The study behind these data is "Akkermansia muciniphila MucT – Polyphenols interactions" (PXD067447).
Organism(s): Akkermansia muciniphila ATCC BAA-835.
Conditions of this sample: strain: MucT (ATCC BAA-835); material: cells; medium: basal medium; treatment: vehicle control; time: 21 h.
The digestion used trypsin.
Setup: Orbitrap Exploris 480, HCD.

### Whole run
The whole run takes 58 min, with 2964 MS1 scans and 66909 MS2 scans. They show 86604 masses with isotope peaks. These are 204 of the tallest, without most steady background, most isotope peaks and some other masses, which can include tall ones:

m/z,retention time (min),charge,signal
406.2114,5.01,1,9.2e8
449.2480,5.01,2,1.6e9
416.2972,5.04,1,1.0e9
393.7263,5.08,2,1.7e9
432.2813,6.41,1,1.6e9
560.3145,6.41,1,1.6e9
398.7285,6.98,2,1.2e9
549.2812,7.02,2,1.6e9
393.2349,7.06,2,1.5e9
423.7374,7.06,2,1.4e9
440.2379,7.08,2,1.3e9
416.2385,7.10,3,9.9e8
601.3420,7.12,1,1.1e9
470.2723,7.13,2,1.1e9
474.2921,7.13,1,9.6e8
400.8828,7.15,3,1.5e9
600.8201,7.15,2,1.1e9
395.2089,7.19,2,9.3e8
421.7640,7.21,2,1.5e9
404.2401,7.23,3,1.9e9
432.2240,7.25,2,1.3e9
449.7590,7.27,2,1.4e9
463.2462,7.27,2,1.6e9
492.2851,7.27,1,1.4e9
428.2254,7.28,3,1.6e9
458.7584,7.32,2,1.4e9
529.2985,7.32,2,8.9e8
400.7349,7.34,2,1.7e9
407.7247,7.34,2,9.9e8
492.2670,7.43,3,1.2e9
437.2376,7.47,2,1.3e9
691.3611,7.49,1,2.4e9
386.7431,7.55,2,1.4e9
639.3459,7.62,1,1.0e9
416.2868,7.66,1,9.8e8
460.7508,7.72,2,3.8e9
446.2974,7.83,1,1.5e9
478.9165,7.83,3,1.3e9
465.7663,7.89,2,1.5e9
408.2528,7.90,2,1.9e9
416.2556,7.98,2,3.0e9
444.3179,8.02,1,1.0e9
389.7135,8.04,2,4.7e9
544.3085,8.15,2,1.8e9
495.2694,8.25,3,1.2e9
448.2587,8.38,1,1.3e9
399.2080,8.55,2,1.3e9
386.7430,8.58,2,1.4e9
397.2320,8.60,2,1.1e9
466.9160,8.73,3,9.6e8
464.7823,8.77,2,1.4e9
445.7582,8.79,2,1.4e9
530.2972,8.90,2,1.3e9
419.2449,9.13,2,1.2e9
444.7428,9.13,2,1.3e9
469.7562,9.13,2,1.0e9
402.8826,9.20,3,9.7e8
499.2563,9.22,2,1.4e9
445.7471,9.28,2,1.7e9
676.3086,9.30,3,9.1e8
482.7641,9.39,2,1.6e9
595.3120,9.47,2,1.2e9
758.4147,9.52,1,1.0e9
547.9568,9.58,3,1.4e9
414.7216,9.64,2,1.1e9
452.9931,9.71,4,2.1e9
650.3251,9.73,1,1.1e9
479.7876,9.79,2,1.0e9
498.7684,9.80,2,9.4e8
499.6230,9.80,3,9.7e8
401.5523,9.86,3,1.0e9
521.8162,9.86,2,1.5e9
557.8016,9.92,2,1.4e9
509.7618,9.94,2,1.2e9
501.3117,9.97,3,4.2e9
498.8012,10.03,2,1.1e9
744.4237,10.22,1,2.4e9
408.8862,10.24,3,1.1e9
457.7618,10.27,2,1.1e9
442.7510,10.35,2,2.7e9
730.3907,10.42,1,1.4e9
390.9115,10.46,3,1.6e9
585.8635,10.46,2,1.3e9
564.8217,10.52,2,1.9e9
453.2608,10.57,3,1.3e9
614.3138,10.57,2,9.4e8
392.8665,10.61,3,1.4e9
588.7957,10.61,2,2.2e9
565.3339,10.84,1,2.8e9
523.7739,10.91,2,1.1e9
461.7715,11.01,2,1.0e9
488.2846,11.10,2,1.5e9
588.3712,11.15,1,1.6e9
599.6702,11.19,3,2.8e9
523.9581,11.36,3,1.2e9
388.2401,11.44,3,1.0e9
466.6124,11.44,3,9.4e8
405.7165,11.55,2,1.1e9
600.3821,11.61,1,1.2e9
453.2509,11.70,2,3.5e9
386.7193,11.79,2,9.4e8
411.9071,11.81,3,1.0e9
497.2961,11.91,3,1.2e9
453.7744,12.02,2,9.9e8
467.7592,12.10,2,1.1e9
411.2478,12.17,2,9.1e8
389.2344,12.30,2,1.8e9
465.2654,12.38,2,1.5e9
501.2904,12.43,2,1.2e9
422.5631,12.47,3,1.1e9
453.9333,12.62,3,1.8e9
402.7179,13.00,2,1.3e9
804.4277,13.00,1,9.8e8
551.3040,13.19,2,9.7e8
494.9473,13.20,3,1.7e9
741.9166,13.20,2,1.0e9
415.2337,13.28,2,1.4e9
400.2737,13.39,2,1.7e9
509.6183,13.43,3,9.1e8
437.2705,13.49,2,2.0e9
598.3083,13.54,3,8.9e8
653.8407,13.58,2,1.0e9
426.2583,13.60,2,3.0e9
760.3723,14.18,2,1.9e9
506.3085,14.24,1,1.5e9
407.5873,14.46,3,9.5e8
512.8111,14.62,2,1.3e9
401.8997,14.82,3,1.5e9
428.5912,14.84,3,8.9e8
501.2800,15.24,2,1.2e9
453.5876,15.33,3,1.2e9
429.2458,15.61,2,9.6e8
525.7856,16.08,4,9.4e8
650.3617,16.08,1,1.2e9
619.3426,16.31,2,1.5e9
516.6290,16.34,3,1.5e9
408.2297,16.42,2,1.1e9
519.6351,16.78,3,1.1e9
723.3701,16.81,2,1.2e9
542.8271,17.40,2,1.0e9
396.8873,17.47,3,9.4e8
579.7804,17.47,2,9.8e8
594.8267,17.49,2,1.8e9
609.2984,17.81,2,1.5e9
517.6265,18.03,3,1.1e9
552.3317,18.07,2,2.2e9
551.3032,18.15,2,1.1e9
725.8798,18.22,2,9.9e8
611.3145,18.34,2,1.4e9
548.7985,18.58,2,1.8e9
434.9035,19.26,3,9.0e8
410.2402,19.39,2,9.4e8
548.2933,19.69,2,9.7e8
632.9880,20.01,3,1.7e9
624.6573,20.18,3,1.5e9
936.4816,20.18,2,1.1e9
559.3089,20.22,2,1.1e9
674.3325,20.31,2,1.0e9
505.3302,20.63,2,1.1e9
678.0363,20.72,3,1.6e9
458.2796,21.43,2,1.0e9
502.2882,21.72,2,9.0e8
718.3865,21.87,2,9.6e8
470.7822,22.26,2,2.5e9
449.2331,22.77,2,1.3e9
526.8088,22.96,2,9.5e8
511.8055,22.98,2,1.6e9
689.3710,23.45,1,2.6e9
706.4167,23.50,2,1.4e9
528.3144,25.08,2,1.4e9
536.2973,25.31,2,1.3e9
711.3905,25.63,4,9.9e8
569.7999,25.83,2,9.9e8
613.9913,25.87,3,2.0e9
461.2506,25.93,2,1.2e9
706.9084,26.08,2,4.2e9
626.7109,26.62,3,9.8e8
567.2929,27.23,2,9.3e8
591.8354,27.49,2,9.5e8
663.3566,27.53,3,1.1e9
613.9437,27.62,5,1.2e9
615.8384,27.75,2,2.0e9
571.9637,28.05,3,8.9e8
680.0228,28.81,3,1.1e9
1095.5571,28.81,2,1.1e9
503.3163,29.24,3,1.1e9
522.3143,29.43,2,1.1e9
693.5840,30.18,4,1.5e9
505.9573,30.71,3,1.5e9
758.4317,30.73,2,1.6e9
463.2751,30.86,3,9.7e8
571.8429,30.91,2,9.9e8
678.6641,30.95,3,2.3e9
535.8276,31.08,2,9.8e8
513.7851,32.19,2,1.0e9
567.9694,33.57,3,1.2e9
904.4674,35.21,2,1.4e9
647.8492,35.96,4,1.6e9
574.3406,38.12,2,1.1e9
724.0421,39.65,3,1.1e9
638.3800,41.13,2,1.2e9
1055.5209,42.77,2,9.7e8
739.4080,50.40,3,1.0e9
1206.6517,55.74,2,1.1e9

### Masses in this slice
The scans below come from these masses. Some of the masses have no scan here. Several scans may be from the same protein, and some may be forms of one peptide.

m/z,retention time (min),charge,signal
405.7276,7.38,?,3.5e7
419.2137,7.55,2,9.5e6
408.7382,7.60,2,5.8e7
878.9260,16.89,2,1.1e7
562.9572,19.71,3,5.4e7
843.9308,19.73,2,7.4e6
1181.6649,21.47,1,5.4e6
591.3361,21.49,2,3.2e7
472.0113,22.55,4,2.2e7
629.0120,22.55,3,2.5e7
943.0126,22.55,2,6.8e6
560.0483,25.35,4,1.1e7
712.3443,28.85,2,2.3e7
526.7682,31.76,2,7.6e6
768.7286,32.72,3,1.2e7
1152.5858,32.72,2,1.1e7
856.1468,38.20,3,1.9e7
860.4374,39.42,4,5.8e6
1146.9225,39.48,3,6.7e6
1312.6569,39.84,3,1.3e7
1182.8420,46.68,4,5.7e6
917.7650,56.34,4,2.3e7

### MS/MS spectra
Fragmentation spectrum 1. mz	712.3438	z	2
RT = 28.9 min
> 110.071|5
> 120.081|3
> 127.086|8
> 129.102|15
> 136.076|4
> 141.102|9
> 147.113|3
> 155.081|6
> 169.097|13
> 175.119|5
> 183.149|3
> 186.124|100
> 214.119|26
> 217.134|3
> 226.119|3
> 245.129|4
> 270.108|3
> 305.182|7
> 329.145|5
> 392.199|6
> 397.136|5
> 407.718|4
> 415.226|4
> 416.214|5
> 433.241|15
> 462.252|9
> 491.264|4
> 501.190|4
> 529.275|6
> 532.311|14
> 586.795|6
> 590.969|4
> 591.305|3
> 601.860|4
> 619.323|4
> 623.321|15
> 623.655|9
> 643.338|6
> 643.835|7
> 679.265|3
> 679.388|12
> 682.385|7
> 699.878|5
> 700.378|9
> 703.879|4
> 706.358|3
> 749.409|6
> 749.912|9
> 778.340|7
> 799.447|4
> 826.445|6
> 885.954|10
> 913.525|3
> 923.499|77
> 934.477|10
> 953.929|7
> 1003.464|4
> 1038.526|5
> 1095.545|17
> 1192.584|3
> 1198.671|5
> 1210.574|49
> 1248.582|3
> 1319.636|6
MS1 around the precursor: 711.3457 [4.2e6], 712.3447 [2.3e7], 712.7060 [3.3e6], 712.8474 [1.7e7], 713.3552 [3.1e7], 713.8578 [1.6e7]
Best match: NVDGDPFFVQSAK
Posterior probability: 99%
Source protein: Glutamate-1-semialdehyde 2,1-aminomutase (hemL, B2UNE3)
Labelled peaks:
- 120.081: F immonium
- 129.102: y1-H2O+
- 147.113: y1+
- 186.124: a2+
- 214.119: b2+
- 217.134: int(PF-CO)
- 245.129: int(PF)
- 270.108: int(GDP)
- 305.182: y3+
- 329.145: b3+
- 392.199: int(PFF)
- 415.226: y4-H2O+
- 416.214: y4-NH3+
- 433.241: y4+
- 462.252: y8++
- 491.264: int(PFFV)
- 501.190: b5+
- 532.311: y5+
- 619.323: int(PFFVQ)
- 706.358: int(PFFVQS)
- 826.445: y7+
- 923.499: y8+
- 1038.526: y9+
- 1095.545: y10+
- 1210.574: y11+

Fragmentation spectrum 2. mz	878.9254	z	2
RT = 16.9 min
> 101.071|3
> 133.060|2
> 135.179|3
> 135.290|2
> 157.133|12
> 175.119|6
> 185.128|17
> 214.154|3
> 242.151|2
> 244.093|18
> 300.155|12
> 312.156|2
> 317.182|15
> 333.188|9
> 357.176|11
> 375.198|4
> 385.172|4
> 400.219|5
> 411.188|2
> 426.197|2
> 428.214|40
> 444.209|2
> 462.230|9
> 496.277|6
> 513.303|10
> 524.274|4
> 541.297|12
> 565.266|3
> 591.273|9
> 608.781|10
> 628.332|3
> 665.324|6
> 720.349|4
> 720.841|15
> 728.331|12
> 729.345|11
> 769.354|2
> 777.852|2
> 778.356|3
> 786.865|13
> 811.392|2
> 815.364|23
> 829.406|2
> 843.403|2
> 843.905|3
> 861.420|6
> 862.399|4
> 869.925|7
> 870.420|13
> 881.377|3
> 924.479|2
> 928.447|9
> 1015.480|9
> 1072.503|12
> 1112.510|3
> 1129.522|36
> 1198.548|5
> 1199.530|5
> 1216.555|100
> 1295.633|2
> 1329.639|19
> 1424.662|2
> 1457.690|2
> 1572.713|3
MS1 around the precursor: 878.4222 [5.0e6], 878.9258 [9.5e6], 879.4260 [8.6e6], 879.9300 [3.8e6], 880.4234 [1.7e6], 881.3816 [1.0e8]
Best match: ALDQISGGSISHEEGTR
Posterior probability: 99%
Source protein: Phenylalanine--tRNA ligase beta subunit (pheT, B2UP38)
Labelled peaks:
- 101.071: Q immonium
- 157.133: a2+
- 175.119: y1+
- 185.128: b2+
- 214.154: int(QI-CO)
- 242.151: int(QI)
- 244.093: int(DQ)
- 300.155: b3+
- 333.188: y3+
- 357.176: int(LDQ)
- 400.219: a4+
- 411.188: b4-NH3+
- 428.214: b4+
- 444.209: int(DQIS)
- 462.230: y4+
- 513.303: a5+
- 524.274: b5-NH3+
- 541.297: b5+
- 565.266: y11++
- 591.273: y5+
- 608.781: y12++
- 628.332: b6+
- 665.324: y13++
- 720.349: y14-H2O++
- 720.841: y14-NH3++
- 728.331: y6+
- 729.345: y14++
- 778.356: y15-NH3++
- 786.865: y15++
- 811.392: b9-H2O+
- 815.364: y7+
- 829.406: b9+
- 843.403: y16++
- 843.905: y16++ M+1
- 869.925: prec-H2O++
- 870.420: prec-NH3++
- 924.479: b10-H2O+
- 928.447: y8+
- 1015.480: y9+
- 1072.503: y10+
- 1129.522: y11+
- 1198.548: y12-H2O+
- 1199.530: y12-NH3+
- 1216.555: y12+
- 1295.633: b13+
- 1329.639: y13+
- 1424.662: b14+
- 1457.690: y14+
- 1572.713: y15+

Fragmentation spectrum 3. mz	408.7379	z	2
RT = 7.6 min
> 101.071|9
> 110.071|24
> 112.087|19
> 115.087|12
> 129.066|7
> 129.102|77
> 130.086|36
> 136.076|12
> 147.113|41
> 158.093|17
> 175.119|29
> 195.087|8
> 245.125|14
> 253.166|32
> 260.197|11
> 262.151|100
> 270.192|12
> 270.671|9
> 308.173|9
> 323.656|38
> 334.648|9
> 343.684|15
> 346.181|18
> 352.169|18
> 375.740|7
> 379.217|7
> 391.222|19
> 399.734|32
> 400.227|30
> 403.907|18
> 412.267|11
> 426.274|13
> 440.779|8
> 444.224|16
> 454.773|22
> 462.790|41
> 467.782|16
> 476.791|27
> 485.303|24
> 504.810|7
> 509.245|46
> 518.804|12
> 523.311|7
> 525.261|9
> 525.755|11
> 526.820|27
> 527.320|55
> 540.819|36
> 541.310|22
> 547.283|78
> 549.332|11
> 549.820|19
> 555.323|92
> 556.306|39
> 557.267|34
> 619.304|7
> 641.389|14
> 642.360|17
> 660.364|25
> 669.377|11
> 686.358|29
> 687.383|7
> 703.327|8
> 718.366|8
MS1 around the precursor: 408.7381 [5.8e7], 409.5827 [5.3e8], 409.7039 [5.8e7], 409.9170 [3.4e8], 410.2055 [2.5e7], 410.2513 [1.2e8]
Best match: no confident match

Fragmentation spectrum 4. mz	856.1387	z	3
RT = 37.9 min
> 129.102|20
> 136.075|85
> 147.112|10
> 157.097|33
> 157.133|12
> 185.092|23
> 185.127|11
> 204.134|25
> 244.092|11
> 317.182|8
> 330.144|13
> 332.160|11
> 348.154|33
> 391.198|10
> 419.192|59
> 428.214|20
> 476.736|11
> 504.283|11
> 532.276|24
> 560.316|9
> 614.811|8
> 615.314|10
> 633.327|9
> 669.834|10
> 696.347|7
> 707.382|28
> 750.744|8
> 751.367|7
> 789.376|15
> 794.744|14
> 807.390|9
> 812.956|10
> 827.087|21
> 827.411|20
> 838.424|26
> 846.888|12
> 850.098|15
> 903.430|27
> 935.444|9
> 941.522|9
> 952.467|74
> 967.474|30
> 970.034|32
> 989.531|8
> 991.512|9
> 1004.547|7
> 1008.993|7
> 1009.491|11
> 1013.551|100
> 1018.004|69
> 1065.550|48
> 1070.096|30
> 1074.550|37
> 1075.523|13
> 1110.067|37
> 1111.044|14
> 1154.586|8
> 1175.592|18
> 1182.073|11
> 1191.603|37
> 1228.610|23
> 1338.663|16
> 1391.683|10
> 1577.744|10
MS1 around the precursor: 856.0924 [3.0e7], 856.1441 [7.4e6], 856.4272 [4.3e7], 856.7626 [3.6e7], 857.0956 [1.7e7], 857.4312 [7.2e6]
Compared with scan 2, this peptide measures about 809.56 Da heavier. Recurring here: scan 2's b2+ and b4+. Shifted by that mass, divided by the ion's charge: that scan's y11++ to 970.034 (y19++ here), y12++ to 1013.551 (y20++ here), y13++ to 1070.096 (y21++ here).
Best match: ALDQISGGSISHEEGTRILTALGLK
Posterior probability: 90%
Source protein: Phenylalanine--tRNA ligase beta subunit (pheT, B2UP38)
Labelled peaks:
- 129.102: y1-H2O+
- 147.112: y1+
- 157.133: a2+
- 185.127: b2+
- 428.214: b4+
- 812.956: y15++
- 941.522: y18++
- 970.034: y19++
- 1004.547: y20-H2O++
- 1013.551: y20++
- 1070.096: y21++
Likely interfering peptide: SPYAITKLDGEYYLNMFRAEGK (3+), giving b2+ 185.092, y2+ 204.134, b3+ 348.154, b4+ 419.192, b5+ 532.276, y5+ 560.316, b6+ 633.327, y6+ 707.382, y7+ 838.424, y8+ 952.467, b9+ 989.531, y9+ 1065.550, b11+ 1175.592, y10+ 1228.610, b12+ 1338.663, y11+ 1391.683, y13+ 1577.744

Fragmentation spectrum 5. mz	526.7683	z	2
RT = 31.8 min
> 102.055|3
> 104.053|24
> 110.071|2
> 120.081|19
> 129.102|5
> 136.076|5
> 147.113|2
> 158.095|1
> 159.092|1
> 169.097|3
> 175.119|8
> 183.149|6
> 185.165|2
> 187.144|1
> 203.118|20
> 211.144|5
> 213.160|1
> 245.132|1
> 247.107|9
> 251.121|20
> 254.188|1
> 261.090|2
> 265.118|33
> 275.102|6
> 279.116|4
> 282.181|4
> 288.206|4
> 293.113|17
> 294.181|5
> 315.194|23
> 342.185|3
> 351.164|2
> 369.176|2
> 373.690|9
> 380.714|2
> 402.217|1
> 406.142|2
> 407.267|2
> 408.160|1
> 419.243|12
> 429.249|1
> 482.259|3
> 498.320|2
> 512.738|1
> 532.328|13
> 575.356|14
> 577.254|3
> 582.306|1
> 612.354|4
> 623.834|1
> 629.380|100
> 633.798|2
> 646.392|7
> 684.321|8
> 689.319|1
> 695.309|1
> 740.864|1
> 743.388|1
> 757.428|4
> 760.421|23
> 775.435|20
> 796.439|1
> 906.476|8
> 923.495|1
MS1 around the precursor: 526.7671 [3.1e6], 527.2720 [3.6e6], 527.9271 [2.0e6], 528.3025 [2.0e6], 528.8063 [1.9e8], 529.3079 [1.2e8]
Best match: EYMPLMIR
Posterior probability: 99%
Source protein: O-antigen ligase-related domain-containing protein (Amuc_0168, B2ULW8)
Labelled peaks:
- 102.055: a1+
- 104.053: M immonium
- 136.076: Y immonium
- 158.095: y1-NH3+
- 175.119: y1+
- 183.149: int(PL-CO)
- 211.144: int(PL)
- 245.132: int(LM)
- 265.118: a2+
- 275.102: b2-H2O+
- 288.206: y2+
- 293.113: b2+
- 315.194: y5++
- 342.185: int(MPL)
- 380.714: y6++
- 402.217: y3-NH3+
- 406.142: b3-H2O+
- 419.243: y3+
- 532.328: y4+
- 612.354: y5-NH3+
- 629.380: y5+
- 743.388: y6-NH3+
- 760.421: y6+

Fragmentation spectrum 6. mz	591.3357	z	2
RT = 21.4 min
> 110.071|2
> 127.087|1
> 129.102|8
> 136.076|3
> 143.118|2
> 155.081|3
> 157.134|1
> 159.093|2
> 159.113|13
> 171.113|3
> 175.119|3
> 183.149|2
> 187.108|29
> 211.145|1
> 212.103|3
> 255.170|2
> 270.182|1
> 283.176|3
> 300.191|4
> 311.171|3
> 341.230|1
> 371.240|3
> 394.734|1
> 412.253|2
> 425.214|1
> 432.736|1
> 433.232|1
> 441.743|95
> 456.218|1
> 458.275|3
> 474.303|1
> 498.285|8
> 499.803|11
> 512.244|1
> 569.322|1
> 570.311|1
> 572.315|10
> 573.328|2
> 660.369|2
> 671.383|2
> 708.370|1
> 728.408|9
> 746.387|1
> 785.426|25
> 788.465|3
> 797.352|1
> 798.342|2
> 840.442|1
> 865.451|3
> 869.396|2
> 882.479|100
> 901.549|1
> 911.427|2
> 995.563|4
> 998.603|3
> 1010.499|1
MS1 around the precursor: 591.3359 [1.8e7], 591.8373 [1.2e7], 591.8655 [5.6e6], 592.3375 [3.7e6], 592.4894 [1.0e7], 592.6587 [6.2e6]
Best match: SVIPGGVNSPVR
Posterior probability: 99%
Source protein: Glutamate-1-semialdehyde 2,1-aminomutase (hemL, B2UNE3)
Labelled peaks:
- 127.087: int(PG-CO)
- 155.081: int(PG)
- 159.113: a2+
- 175.119: y1+
- 183.149: int(IP-CO)
- 187.108: b2+
- 211.145: int(IP)
- 212.103: int(PGG)
- 300.191: b3+
- 311.171: int(PGGV)
- 371.240: y3+
- 425.214: int(PGGVN)
- 432.736: y9-H2O++
- 433.232: y9-NH3++
- 441.743: y9++
- 458.275: y4+
- 498.285: y10++
- 512.244: int(PGGVNS)
- 572.315: y5+
- 671.383: y6+
- 728.408: y7+
- 785.426: y8+
- 865.451: y9-NH3+
- 882.479: y9+
- 995.563: y10+
Likely interfering peptide: ALPLKADSIVR (2+), giving y4+ 474.303, y6+ 660.369, y7+ 788.465, y8+ 901.549, y9+ 998.603

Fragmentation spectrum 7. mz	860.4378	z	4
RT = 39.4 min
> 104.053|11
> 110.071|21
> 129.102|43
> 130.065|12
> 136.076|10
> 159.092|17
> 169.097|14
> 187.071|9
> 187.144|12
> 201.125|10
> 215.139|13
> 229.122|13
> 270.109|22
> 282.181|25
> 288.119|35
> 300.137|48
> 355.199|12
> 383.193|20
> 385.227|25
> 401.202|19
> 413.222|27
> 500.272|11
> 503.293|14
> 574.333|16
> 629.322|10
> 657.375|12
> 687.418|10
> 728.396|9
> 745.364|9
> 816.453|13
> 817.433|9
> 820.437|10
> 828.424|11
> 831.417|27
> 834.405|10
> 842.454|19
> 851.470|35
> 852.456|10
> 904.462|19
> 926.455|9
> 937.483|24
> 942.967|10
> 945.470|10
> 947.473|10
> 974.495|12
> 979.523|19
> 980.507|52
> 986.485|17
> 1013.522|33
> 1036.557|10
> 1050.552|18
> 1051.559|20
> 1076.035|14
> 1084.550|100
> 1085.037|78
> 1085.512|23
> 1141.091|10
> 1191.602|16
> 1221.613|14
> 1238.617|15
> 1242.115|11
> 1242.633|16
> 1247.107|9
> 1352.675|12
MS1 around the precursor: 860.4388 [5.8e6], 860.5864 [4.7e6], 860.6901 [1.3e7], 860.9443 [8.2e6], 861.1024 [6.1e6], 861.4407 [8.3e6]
Best match: ADTLVEVEVTPNRPDLLSHNGMAYELAAISGR
Posterior probability: 99%
Source protein: Phenylalanine--tRNA ligase beta subunit (pheT, B2UP38)
Labelled peaks:
- 104.053: M immonium
- 110.071: H immonium
- 136.076: Y immonium
- 187.071: b2+
- 270.109: b3-H2O+
- 288.119: b3+
- 383.193: b4-H2O+
- 401.202: b4+
- 500.272: b5+
- 503.293: y5+
- 574.333: y6+
- 629.322: b6+
- 687.418: y7+
- 728.396: b7+
- 745.364: y14++
- 816.453: y8+
- 828.424: y23+++
- 904.462: y25+++
- 937.483: y26+++
- 979.523: y9+
- 980.507: y27+++
- 1013.522: y28+++
- 1050.552: y10+
- 1051.559: y10+ M+1
- 1191.602: y22++
- 1221.613: y12-NH3+
- 1238.617: y12+
- 1242.115: y23++
- 1352.675: y13+

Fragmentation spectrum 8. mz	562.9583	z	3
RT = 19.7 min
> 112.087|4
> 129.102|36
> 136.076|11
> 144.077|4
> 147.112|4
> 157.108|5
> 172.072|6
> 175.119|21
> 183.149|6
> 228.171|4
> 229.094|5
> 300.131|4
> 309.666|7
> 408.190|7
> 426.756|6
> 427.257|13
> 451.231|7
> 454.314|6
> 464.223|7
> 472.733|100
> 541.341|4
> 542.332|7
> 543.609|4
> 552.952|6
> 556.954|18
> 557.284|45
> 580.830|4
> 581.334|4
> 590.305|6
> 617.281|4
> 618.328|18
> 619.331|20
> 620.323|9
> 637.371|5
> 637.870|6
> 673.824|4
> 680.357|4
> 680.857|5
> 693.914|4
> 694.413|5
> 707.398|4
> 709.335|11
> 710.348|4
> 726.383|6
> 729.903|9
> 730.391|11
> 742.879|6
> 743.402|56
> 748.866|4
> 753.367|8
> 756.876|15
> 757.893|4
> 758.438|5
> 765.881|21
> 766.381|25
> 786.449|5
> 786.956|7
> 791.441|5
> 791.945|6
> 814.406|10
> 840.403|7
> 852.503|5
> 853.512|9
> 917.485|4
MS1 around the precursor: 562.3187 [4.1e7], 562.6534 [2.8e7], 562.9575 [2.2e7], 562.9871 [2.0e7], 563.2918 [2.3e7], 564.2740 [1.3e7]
Best match: RLALSSDSSYRFER
Posterior probability: 99%
Source protein: Phenylalanine--tRNA ligase beta subunit (pheT, B2UP38)
Labelled peaks:
- 112.087: R-NH3 immonium
- 136.076: Y immonium
- 157.108: y1-H2O+
- 175.119: y1+
- 451.231: y3+
- 454.314: b4+
- 464.223: y7-NH3++
- 472.733: y7++
- 541.341: b5+
- 556.954: prec-H2O+++
- 557.284: prec-NH3+++
- 590.305: y4-NH3+
- 617.281: y10++
- 673.824: y11++
- 709.335: y12++
- 726.383: b7-NH3+
- 743.402: b7+
- 753.367: y5-NH3+
- 756.876: b13++
- 765.881: y13++
- 766.381: y13++ M+1
- 840.403: y6-NH3+
- 917.485: b9+

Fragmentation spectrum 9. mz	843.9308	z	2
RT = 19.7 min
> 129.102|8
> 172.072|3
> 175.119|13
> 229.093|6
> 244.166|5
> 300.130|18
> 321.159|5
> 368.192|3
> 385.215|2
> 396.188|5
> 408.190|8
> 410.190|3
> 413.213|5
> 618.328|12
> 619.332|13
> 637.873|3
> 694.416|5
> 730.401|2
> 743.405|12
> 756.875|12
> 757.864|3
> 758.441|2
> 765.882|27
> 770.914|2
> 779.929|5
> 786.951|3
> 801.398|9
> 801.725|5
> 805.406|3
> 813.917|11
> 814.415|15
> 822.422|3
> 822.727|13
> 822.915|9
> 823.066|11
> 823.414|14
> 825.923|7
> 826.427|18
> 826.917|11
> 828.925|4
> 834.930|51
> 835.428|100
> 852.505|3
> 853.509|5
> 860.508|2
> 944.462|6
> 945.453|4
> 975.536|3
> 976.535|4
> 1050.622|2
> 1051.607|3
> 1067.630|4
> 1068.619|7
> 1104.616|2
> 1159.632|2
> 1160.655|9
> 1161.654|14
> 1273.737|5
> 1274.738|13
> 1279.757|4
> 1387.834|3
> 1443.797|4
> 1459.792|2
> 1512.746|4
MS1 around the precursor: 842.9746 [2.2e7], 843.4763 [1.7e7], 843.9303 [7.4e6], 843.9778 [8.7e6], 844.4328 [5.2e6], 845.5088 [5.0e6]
Same neutral mass as scan 8, in a different charge state and at about the same time. Recurring here: scan 8's b7+, b13++, y1+ and y13++.
Best match: RLALSSDSSYRFER
Posterior probability: 60%
Source protein: Phenylalanine--tRNA ligase beta subunit (pheT, B2UP38), if the peptide is right
Labelled peaks:
- 175.119: y1+
- 743.405: b7+
- 756.875: b13++
- 765.882: y13++
- 834.930: prec-H2O++
- 835.428: prec-H2O++ M+1
- 944.462: y7+
- 1512.746: b13+

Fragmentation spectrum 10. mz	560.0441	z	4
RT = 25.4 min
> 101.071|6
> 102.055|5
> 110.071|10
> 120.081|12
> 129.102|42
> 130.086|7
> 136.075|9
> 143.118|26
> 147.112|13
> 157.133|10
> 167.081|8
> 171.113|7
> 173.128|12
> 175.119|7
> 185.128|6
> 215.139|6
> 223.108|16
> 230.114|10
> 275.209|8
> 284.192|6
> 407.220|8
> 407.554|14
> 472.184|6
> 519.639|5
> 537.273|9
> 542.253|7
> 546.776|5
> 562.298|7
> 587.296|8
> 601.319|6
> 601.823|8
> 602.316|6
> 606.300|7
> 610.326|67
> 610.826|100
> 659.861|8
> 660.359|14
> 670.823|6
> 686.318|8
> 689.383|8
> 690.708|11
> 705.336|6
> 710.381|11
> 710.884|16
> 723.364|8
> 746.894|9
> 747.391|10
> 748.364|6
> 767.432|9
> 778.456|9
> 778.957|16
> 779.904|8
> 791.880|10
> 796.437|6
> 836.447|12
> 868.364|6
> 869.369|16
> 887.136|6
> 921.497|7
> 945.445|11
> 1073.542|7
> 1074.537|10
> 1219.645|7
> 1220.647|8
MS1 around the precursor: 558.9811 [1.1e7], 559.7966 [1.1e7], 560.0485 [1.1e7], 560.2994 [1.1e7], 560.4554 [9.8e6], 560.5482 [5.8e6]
Best match: EMTQLTLTVPYN[Deamidated]DREAVKK
Posterior probability: 50%
Also possible: EMTQLTITVPYN[Deamidated]DREAVKK (25%)
Source protein: Glutamate-1-semialdehyde 2,1-aminomutase (hemL, B2UNE3), if the peptide is right
Labelled peaks (best match):
- 101.071: Q immonium
- 102.055: a1+
- 130.086: y1-NH3+
- 136.075: Y immonium
- 147.112: y1+
- 275.209: y2+
- 407.554: y10+++
- 472.184: b4-H2O+
- 562.298: y9++
- 601.823: y10-H2O++
- 602.316: y10-NH3++
- 610.826: y10++
- 660.359: y11++
- 686.318: b6-H2O+
- 710.884: y12++
- 767.432: y13++
- 1220.647: y10+

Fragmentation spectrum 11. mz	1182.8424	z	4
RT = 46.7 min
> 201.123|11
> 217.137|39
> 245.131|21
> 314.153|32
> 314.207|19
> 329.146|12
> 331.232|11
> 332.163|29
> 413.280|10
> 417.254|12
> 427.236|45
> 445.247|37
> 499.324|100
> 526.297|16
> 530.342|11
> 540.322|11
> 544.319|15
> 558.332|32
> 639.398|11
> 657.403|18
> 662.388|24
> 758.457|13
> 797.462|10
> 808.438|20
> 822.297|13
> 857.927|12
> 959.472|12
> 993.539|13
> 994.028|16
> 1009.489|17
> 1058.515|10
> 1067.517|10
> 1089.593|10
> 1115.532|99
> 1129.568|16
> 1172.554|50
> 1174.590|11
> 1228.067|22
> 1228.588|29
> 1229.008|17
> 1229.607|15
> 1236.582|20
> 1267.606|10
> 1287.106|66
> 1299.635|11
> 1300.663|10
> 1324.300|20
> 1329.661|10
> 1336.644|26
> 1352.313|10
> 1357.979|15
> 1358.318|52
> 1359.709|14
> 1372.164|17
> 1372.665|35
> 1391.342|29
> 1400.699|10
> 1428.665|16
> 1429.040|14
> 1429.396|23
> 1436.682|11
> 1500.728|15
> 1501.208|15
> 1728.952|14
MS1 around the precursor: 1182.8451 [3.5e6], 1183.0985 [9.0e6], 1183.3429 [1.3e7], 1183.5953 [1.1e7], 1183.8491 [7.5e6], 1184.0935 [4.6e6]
Best match: none found

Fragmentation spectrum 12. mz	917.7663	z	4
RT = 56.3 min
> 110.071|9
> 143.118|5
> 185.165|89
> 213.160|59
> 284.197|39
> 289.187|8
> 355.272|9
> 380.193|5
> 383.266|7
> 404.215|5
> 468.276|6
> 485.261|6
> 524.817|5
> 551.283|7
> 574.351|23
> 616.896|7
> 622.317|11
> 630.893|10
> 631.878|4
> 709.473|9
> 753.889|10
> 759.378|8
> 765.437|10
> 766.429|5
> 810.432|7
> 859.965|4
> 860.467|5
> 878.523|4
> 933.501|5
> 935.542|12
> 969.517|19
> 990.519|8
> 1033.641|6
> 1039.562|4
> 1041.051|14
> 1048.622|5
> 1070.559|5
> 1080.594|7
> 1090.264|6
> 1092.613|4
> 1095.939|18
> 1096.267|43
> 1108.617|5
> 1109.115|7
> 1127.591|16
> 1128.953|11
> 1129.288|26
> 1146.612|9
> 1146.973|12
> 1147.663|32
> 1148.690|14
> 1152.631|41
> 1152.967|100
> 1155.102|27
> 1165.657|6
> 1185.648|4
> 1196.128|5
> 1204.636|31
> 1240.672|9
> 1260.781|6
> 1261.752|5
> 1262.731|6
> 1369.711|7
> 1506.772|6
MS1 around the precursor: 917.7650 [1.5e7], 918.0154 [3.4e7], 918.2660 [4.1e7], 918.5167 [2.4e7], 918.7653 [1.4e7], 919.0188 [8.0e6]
Best match: LVAVGLRPINNIVDITNFVLHELGTPLHAFDAAK
Posterior probability: 99%
Source protein: Phenylalanine--tRNA ligase beta subunit (pheT, B2UP38)
Labelled peaks:
- 110.071: H immonium
- 185.165: a2+
- 213.160: b2+
- 284.197: b3+
- 289.187: y3+
- 355.272: a4+
- 380.193: y7++
- 383.266: b4+
- 404.215: y4+
- 485.261: y9++
- 551.283: y5+
- 574.351: b11++
- 622.317: y6+
- 630.893: b12++
- 709.473: b7+
- 753.889: y14++
- 759.378: y7+
- 810.432: y15++
- 859.965: y16++
- 860.467: y16++ M+1
- 933.501: y17++
- 969.517: y9+
- 990.519: y18++
- 1041.051: y19++
- 1070.559: y10+
- 1095.939: y30+++
- 1096.267: y30+++ M+1
- 1127.591: y11+
- 1128.953: y31+++
- 1129.288: y31+++ M+1
- 1152.631: y32+++
- 1152.967: y32+++ M+1
- 1155.102: y21++
- 1185.648: y33+++
- 1196.128: y22-NH3++
- 1204.636: y22++
- 1240.672: y12+
- 1260.781: b12+
- 1369.711: y13+
- 1506.772: y14+

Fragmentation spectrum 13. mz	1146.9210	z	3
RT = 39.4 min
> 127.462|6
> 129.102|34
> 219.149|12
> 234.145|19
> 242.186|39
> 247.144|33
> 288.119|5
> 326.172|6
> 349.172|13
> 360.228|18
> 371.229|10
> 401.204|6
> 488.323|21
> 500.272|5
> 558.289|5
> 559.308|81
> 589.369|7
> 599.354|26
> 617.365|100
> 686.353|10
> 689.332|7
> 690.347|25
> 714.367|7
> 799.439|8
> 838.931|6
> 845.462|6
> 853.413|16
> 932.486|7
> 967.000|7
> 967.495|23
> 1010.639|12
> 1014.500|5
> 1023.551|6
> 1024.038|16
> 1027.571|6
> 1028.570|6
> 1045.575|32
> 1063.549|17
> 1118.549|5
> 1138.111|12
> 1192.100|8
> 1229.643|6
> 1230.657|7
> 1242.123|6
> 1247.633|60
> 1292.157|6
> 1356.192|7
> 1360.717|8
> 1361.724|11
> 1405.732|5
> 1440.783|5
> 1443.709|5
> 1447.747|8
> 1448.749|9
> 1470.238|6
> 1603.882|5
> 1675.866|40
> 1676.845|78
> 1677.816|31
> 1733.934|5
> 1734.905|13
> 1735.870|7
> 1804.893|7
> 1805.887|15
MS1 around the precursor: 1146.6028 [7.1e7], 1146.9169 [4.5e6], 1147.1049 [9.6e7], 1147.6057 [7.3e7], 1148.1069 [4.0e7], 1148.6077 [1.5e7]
Same neutral mass as scan 7, in a different charge state and at about the same time. The peaks in common include scan 7's b3+, b4+, b5+ and y23++.
Best match: ADTLVEVEVTPNRPDLLSHNGMAYELAAISGR
Posterior probability: 60%
Source protein: Phenylalanine--tRNA ligase beta subunit (pheT, B2UP38), if the peptide is right
Labelled peaks:
- 288.119: b3+
- 401.204: b4+
- 500.272: b5+
- 799.439: y8-NH3+
- 967.000: b18-NH3++
- 1242.123: y23++
- 1356.192: y25++
- 1405.732: y26++
- 1470.238: y27++
- 1675.866: y31-NH3++
Likely interfering peptide: FVLKEPMSLPSPIYMPIDSK (2+), giving y2+ 234.145, b2+ 247.144, y3+ 349.172, b3+ 360.228, b4+ 488.323, y5+ 559.308, b5+ 617.365, y6+ 690.347, b7+ 845.462, y7+ 853.413, b8+ 932.486, b9+ 1045.575, y9+ 1063.549, y11+ 1247.633, y12+ 1360.717, y13+ 1447.747, y16+ 1804.893

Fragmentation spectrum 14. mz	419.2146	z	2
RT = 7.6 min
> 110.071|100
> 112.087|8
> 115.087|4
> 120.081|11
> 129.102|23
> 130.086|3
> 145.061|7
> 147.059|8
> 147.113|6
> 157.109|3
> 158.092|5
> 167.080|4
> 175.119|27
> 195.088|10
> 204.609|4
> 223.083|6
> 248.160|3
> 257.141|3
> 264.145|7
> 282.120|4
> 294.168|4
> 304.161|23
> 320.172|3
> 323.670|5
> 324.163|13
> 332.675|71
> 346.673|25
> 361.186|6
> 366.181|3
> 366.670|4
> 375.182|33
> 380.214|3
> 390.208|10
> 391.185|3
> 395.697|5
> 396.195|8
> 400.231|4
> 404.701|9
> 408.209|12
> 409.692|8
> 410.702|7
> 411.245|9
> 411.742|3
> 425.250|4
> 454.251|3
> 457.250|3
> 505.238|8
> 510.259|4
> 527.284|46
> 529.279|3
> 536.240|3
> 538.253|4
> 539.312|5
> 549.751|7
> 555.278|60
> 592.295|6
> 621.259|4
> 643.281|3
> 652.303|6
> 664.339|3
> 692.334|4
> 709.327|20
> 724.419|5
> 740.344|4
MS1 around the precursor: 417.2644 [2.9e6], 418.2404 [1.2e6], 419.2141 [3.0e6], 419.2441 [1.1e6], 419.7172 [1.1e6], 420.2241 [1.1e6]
Best match: KGNAYER
Posterior probability: 85%
Source protein: Glutamate-1-semialdehyde 2,1-aminomutase (hemL, B2UNE3)
Labelled peaks:
- 112.087: R-NH3 immonium
- 157.109: y1-H2O+
- 158.092: y1-NH3+
- 175.119: y1+
- 304.161: y2+
- 410.702: prec-NH3++
- 652.303: y5+
- 709.327: y6+

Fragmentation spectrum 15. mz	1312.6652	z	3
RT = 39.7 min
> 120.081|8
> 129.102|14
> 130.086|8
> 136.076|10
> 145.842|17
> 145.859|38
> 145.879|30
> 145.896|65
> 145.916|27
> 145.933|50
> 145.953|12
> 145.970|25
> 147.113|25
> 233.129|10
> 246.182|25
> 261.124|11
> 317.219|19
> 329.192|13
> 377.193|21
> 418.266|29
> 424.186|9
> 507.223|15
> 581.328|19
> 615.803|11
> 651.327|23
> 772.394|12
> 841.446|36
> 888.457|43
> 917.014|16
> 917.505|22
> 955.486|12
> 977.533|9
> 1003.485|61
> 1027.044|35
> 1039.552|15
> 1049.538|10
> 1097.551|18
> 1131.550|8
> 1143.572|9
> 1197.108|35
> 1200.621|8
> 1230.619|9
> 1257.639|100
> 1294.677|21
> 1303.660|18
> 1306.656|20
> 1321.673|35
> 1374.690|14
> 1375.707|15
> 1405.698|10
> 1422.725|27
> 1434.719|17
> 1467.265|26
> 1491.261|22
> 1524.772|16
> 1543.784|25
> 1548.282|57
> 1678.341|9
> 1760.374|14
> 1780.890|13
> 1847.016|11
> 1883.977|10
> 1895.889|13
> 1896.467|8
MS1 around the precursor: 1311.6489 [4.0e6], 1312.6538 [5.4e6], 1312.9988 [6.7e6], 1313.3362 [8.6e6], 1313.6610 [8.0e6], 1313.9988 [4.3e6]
Best match: GYRPVSIDDAGVALEPAGDFVRLDQPELNPYYTAVK
Posterior probability: 99%
Source protein: Phenylalanine--tRNA ligase beta subunit (pheT, B2UP38)
Labelled peaks:
- 120.081: F immonium
- 129.102: y1-H2O+
- 130.086: y1-NH3+
- 136.076: Y immonium
- 147.113: y1+
- 233.129: int(PY-CO)
- 246.182: y2+
- 261.124: int(PY)
- 317.219: y3+
- 377.193: b3+
- 418.266: y4+
- 424.186: int(PYY)
- 581.328: y5+
- 615.803: b12++
- 651.327: b13++
- 772.394: b15++
- 841.446: y7+
- 888.457: b8+
- 955.486: y8+
- 1003.485: b9+
- 1027.044: y17++
- 1131.550: b11+
- 1143.572: b22++
- 1197.108: y21++
- 1230.619: b12+
- 1257.639: b24++
- 1294.677: y11+
- 1306.656: prec-H2O+++
- 1321.673: b25++
- 1405.698: y12-NH3+
- 1422.725: y12+
- 1434.719: b27++
- 1467.265: y27++
- 1491.261: b28++
- 1524.772: y28++
- 1543.784: b15+
- 1548.282: b29++
- 1678.341: b31++

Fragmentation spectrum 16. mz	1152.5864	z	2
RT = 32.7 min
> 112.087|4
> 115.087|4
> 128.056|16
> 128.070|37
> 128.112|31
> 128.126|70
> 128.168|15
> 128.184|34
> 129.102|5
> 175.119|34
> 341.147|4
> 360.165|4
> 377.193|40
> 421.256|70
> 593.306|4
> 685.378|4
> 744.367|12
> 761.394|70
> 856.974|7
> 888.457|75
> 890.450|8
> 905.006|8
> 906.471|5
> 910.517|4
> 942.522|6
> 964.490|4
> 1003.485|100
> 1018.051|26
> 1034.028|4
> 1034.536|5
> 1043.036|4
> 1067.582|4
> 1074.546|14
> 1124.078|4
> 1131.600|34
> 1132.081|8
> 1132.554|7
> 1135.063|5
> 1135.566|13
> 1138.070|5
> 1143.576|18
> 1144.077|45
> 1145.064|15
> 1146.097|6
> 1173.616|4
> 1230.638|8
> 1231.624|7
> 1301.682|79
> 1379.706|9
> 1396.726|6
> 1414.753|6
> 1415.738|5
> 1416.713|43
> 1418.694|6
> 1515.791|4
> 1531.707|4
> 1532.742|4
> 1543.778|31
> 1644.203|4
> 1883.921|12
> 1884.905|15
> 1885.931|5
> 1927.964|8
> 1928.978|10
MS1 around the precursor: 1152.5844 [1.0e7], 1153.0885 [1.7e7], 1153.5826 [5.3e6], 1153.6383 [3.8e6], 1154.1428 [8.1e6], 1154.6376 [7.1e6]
Compared with scan 15, the neutral mass is about 1631.82 Da lighter. The peaks in common include scan 15's b3+, b8+, b9+ and b15+.
Best match: GYRPVSIDDAGVALEPAGDFVR
Posterior probability: 99%
Source protein: Phenylalanine--tRNA ligase beta subunit (pheT, B2UP38)
Labelled peaks:
- 112.087: R-NH3 immonium
- 175.119: y1+
- 341.147: int(PAGD)
- 360.165: b3-NH3+
- 377.193: b3+
- 421.256: y3+
- 593.306: y5+
- 744.367: y7-NH3+
- 761.394: y7+
- 888.457: b8+
- 964.490: y19++
- 1003.485: b9+
- 1034.028: y20-NH3++
- 1034.536: y20-NH3++ M+1
- 1074.546: y10+
- 1124.078: y21++
- 1143.576: prec-H2O++
- 1144.077: prec-NH3++
- 1173.616: y11+
- 1230.638: y12+
- 1301.682: y13+
- 1396.726: b14-H2O+
- 1416.713: y14+
- 1543.778: b15+
- 1883.921: b19+
- 1927.964: y19+
- 1928.978: y19+ M+1

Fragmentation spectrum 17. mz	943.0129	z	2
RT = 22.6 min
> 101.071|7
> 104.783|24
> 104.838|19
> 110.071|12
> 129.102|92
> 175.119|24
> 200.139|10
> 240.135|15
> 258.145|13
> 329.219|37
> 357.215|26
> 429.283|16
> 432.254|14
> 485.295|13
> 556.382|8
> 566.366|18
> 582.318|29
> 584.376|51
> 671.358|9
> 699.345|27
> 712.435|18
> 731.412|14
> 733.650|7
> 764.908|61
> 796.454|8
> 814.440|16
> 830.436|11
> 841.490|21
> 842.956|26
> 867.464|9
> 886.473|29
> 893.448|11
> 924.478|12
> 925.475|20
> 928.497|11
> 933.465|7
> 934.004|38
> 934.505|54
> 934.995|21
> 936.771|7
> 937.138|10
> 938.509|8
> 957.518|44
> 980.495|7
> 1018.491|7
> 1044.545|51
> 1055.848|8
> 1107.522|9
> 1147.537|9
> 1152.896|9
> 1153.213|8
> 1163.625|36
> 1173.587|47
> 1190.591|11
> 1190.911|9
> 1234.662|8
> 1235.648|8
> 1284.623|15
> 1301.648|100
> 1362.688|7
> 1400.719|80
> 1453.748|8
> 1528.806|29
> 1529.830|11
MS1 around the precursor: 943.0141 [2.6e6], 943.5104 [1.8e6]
Best match: ISGVKVQESPEWLKER
Posterior probability: 99%
Source protein: Phenylalanine--tRNA ligase beta subunit (pheT, B2UP38)
Labelled peaks:
- 101.071: Q immonium
- 175.119: y1+
- 240.135: b3-H2O+
- 258.145: b3+
- 329.219: a4+
- 357.215: b4+
- 432.254: y3+
- 556.382: a6+
- 566.366: b6-H2O+
- 584.376: b6+
- 712.435: b7+
- 731.412: y5+
- 764.908: y12++
- 814.440: y13++
- 841.490: b8+
- 842.956: y14++
- 886.473: y15++
- 928.497: b9+
- 934.004: prec-H2O++
- 934.505: prec-NH3++
- 957.518: y7+
- 1044.545: y8+
- 1173.587: y9+
- 1284.623: y10-NH3+
- 1301.648: y10+
- 1400.719: y11+
- 1453.748: b13+
- 1528.806: y12+

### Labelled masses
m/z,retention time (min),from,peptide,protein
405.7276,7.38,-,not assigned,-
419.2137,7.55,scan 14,KGNAYER,hemL
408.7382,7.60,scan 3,not assigned,-
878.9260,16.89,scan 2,ALDQISGGSISHEEGTR,pheT
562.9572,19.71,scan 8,RLALSSDSSYRFER,pheT
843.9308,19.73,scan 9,RLALSSDSSYRFER (uncertain),"pheT, if the peptide is right"
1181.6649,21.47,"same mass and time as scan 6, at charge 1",SVIPGGVNSPVR,hemL
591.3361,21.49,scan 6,SVIPGGVNSPVR,hemL
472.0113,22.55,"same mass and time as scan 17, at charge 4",ISGVKVQESPEWLKER,pheT
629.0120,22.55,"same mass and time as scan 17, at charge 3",ISGVKVQESPEWLKER,pheT
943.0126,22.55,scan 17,ISGVKVQESPEWLKER,pheT
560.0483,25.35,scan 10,EMTQLTLTVPYN[Deamidated]DREAVKK (only a guess),"hemL, if the peptide is right"
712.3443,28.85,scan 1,NVDGDPFFVQSAK,hemL
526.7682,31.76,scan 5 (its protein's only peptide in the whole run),EYMPLMIR,O-antigen ligase-related domain-containing protein (B2ULW8) (rests on one peptide)
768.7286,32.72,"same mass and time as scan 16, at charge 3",GYRPVSIDDAGVALEPAGDFVR,pheT
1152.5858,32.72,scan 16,GYRPVSIDDAGVALEPAGDFVR,pheT
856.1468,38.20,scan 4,ALDQISGGSISHEEGTRILTALGLK,pheT
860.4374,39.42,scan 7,ADTLVEVEVTPNRPDLLSHNGMAYELAAISGR,pheT
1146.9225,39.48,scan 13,ADTLVEVEVTPNRPDLLSHNGMAYELAAISGR (uncertain),"pheT, if the peptide is right"
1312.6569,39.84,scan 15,GYRPVSIDDAGVALEPAGDFVRLDQPELNPYYTAVK,pheT
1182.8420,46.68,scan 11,not assigned,-
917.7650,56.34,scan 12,LVAVGLRPINNIVDITNFVLHELGTPLHAFDAAK,pheT

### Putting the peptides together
- Scans 1, 6 and 14: 3 peptides of Glutamate-1-semialdehyde 2,1-aminomutase (hemL, B2UNE3). These scans cover residues 13-24, 28-40 and 317-323 of its 426 residues. Scan 10 may belong here too.
- Scans 2, 4, 7, 8, 12, 15, 16 and 17: 8 peptides of Phenylalanine--tRNA ligase beta subunit (pheT, B2UP38). These scans cover residues 154-271, 350-363 and 444-468 of its 839 residues. Scans 9 and 13 may belong here too.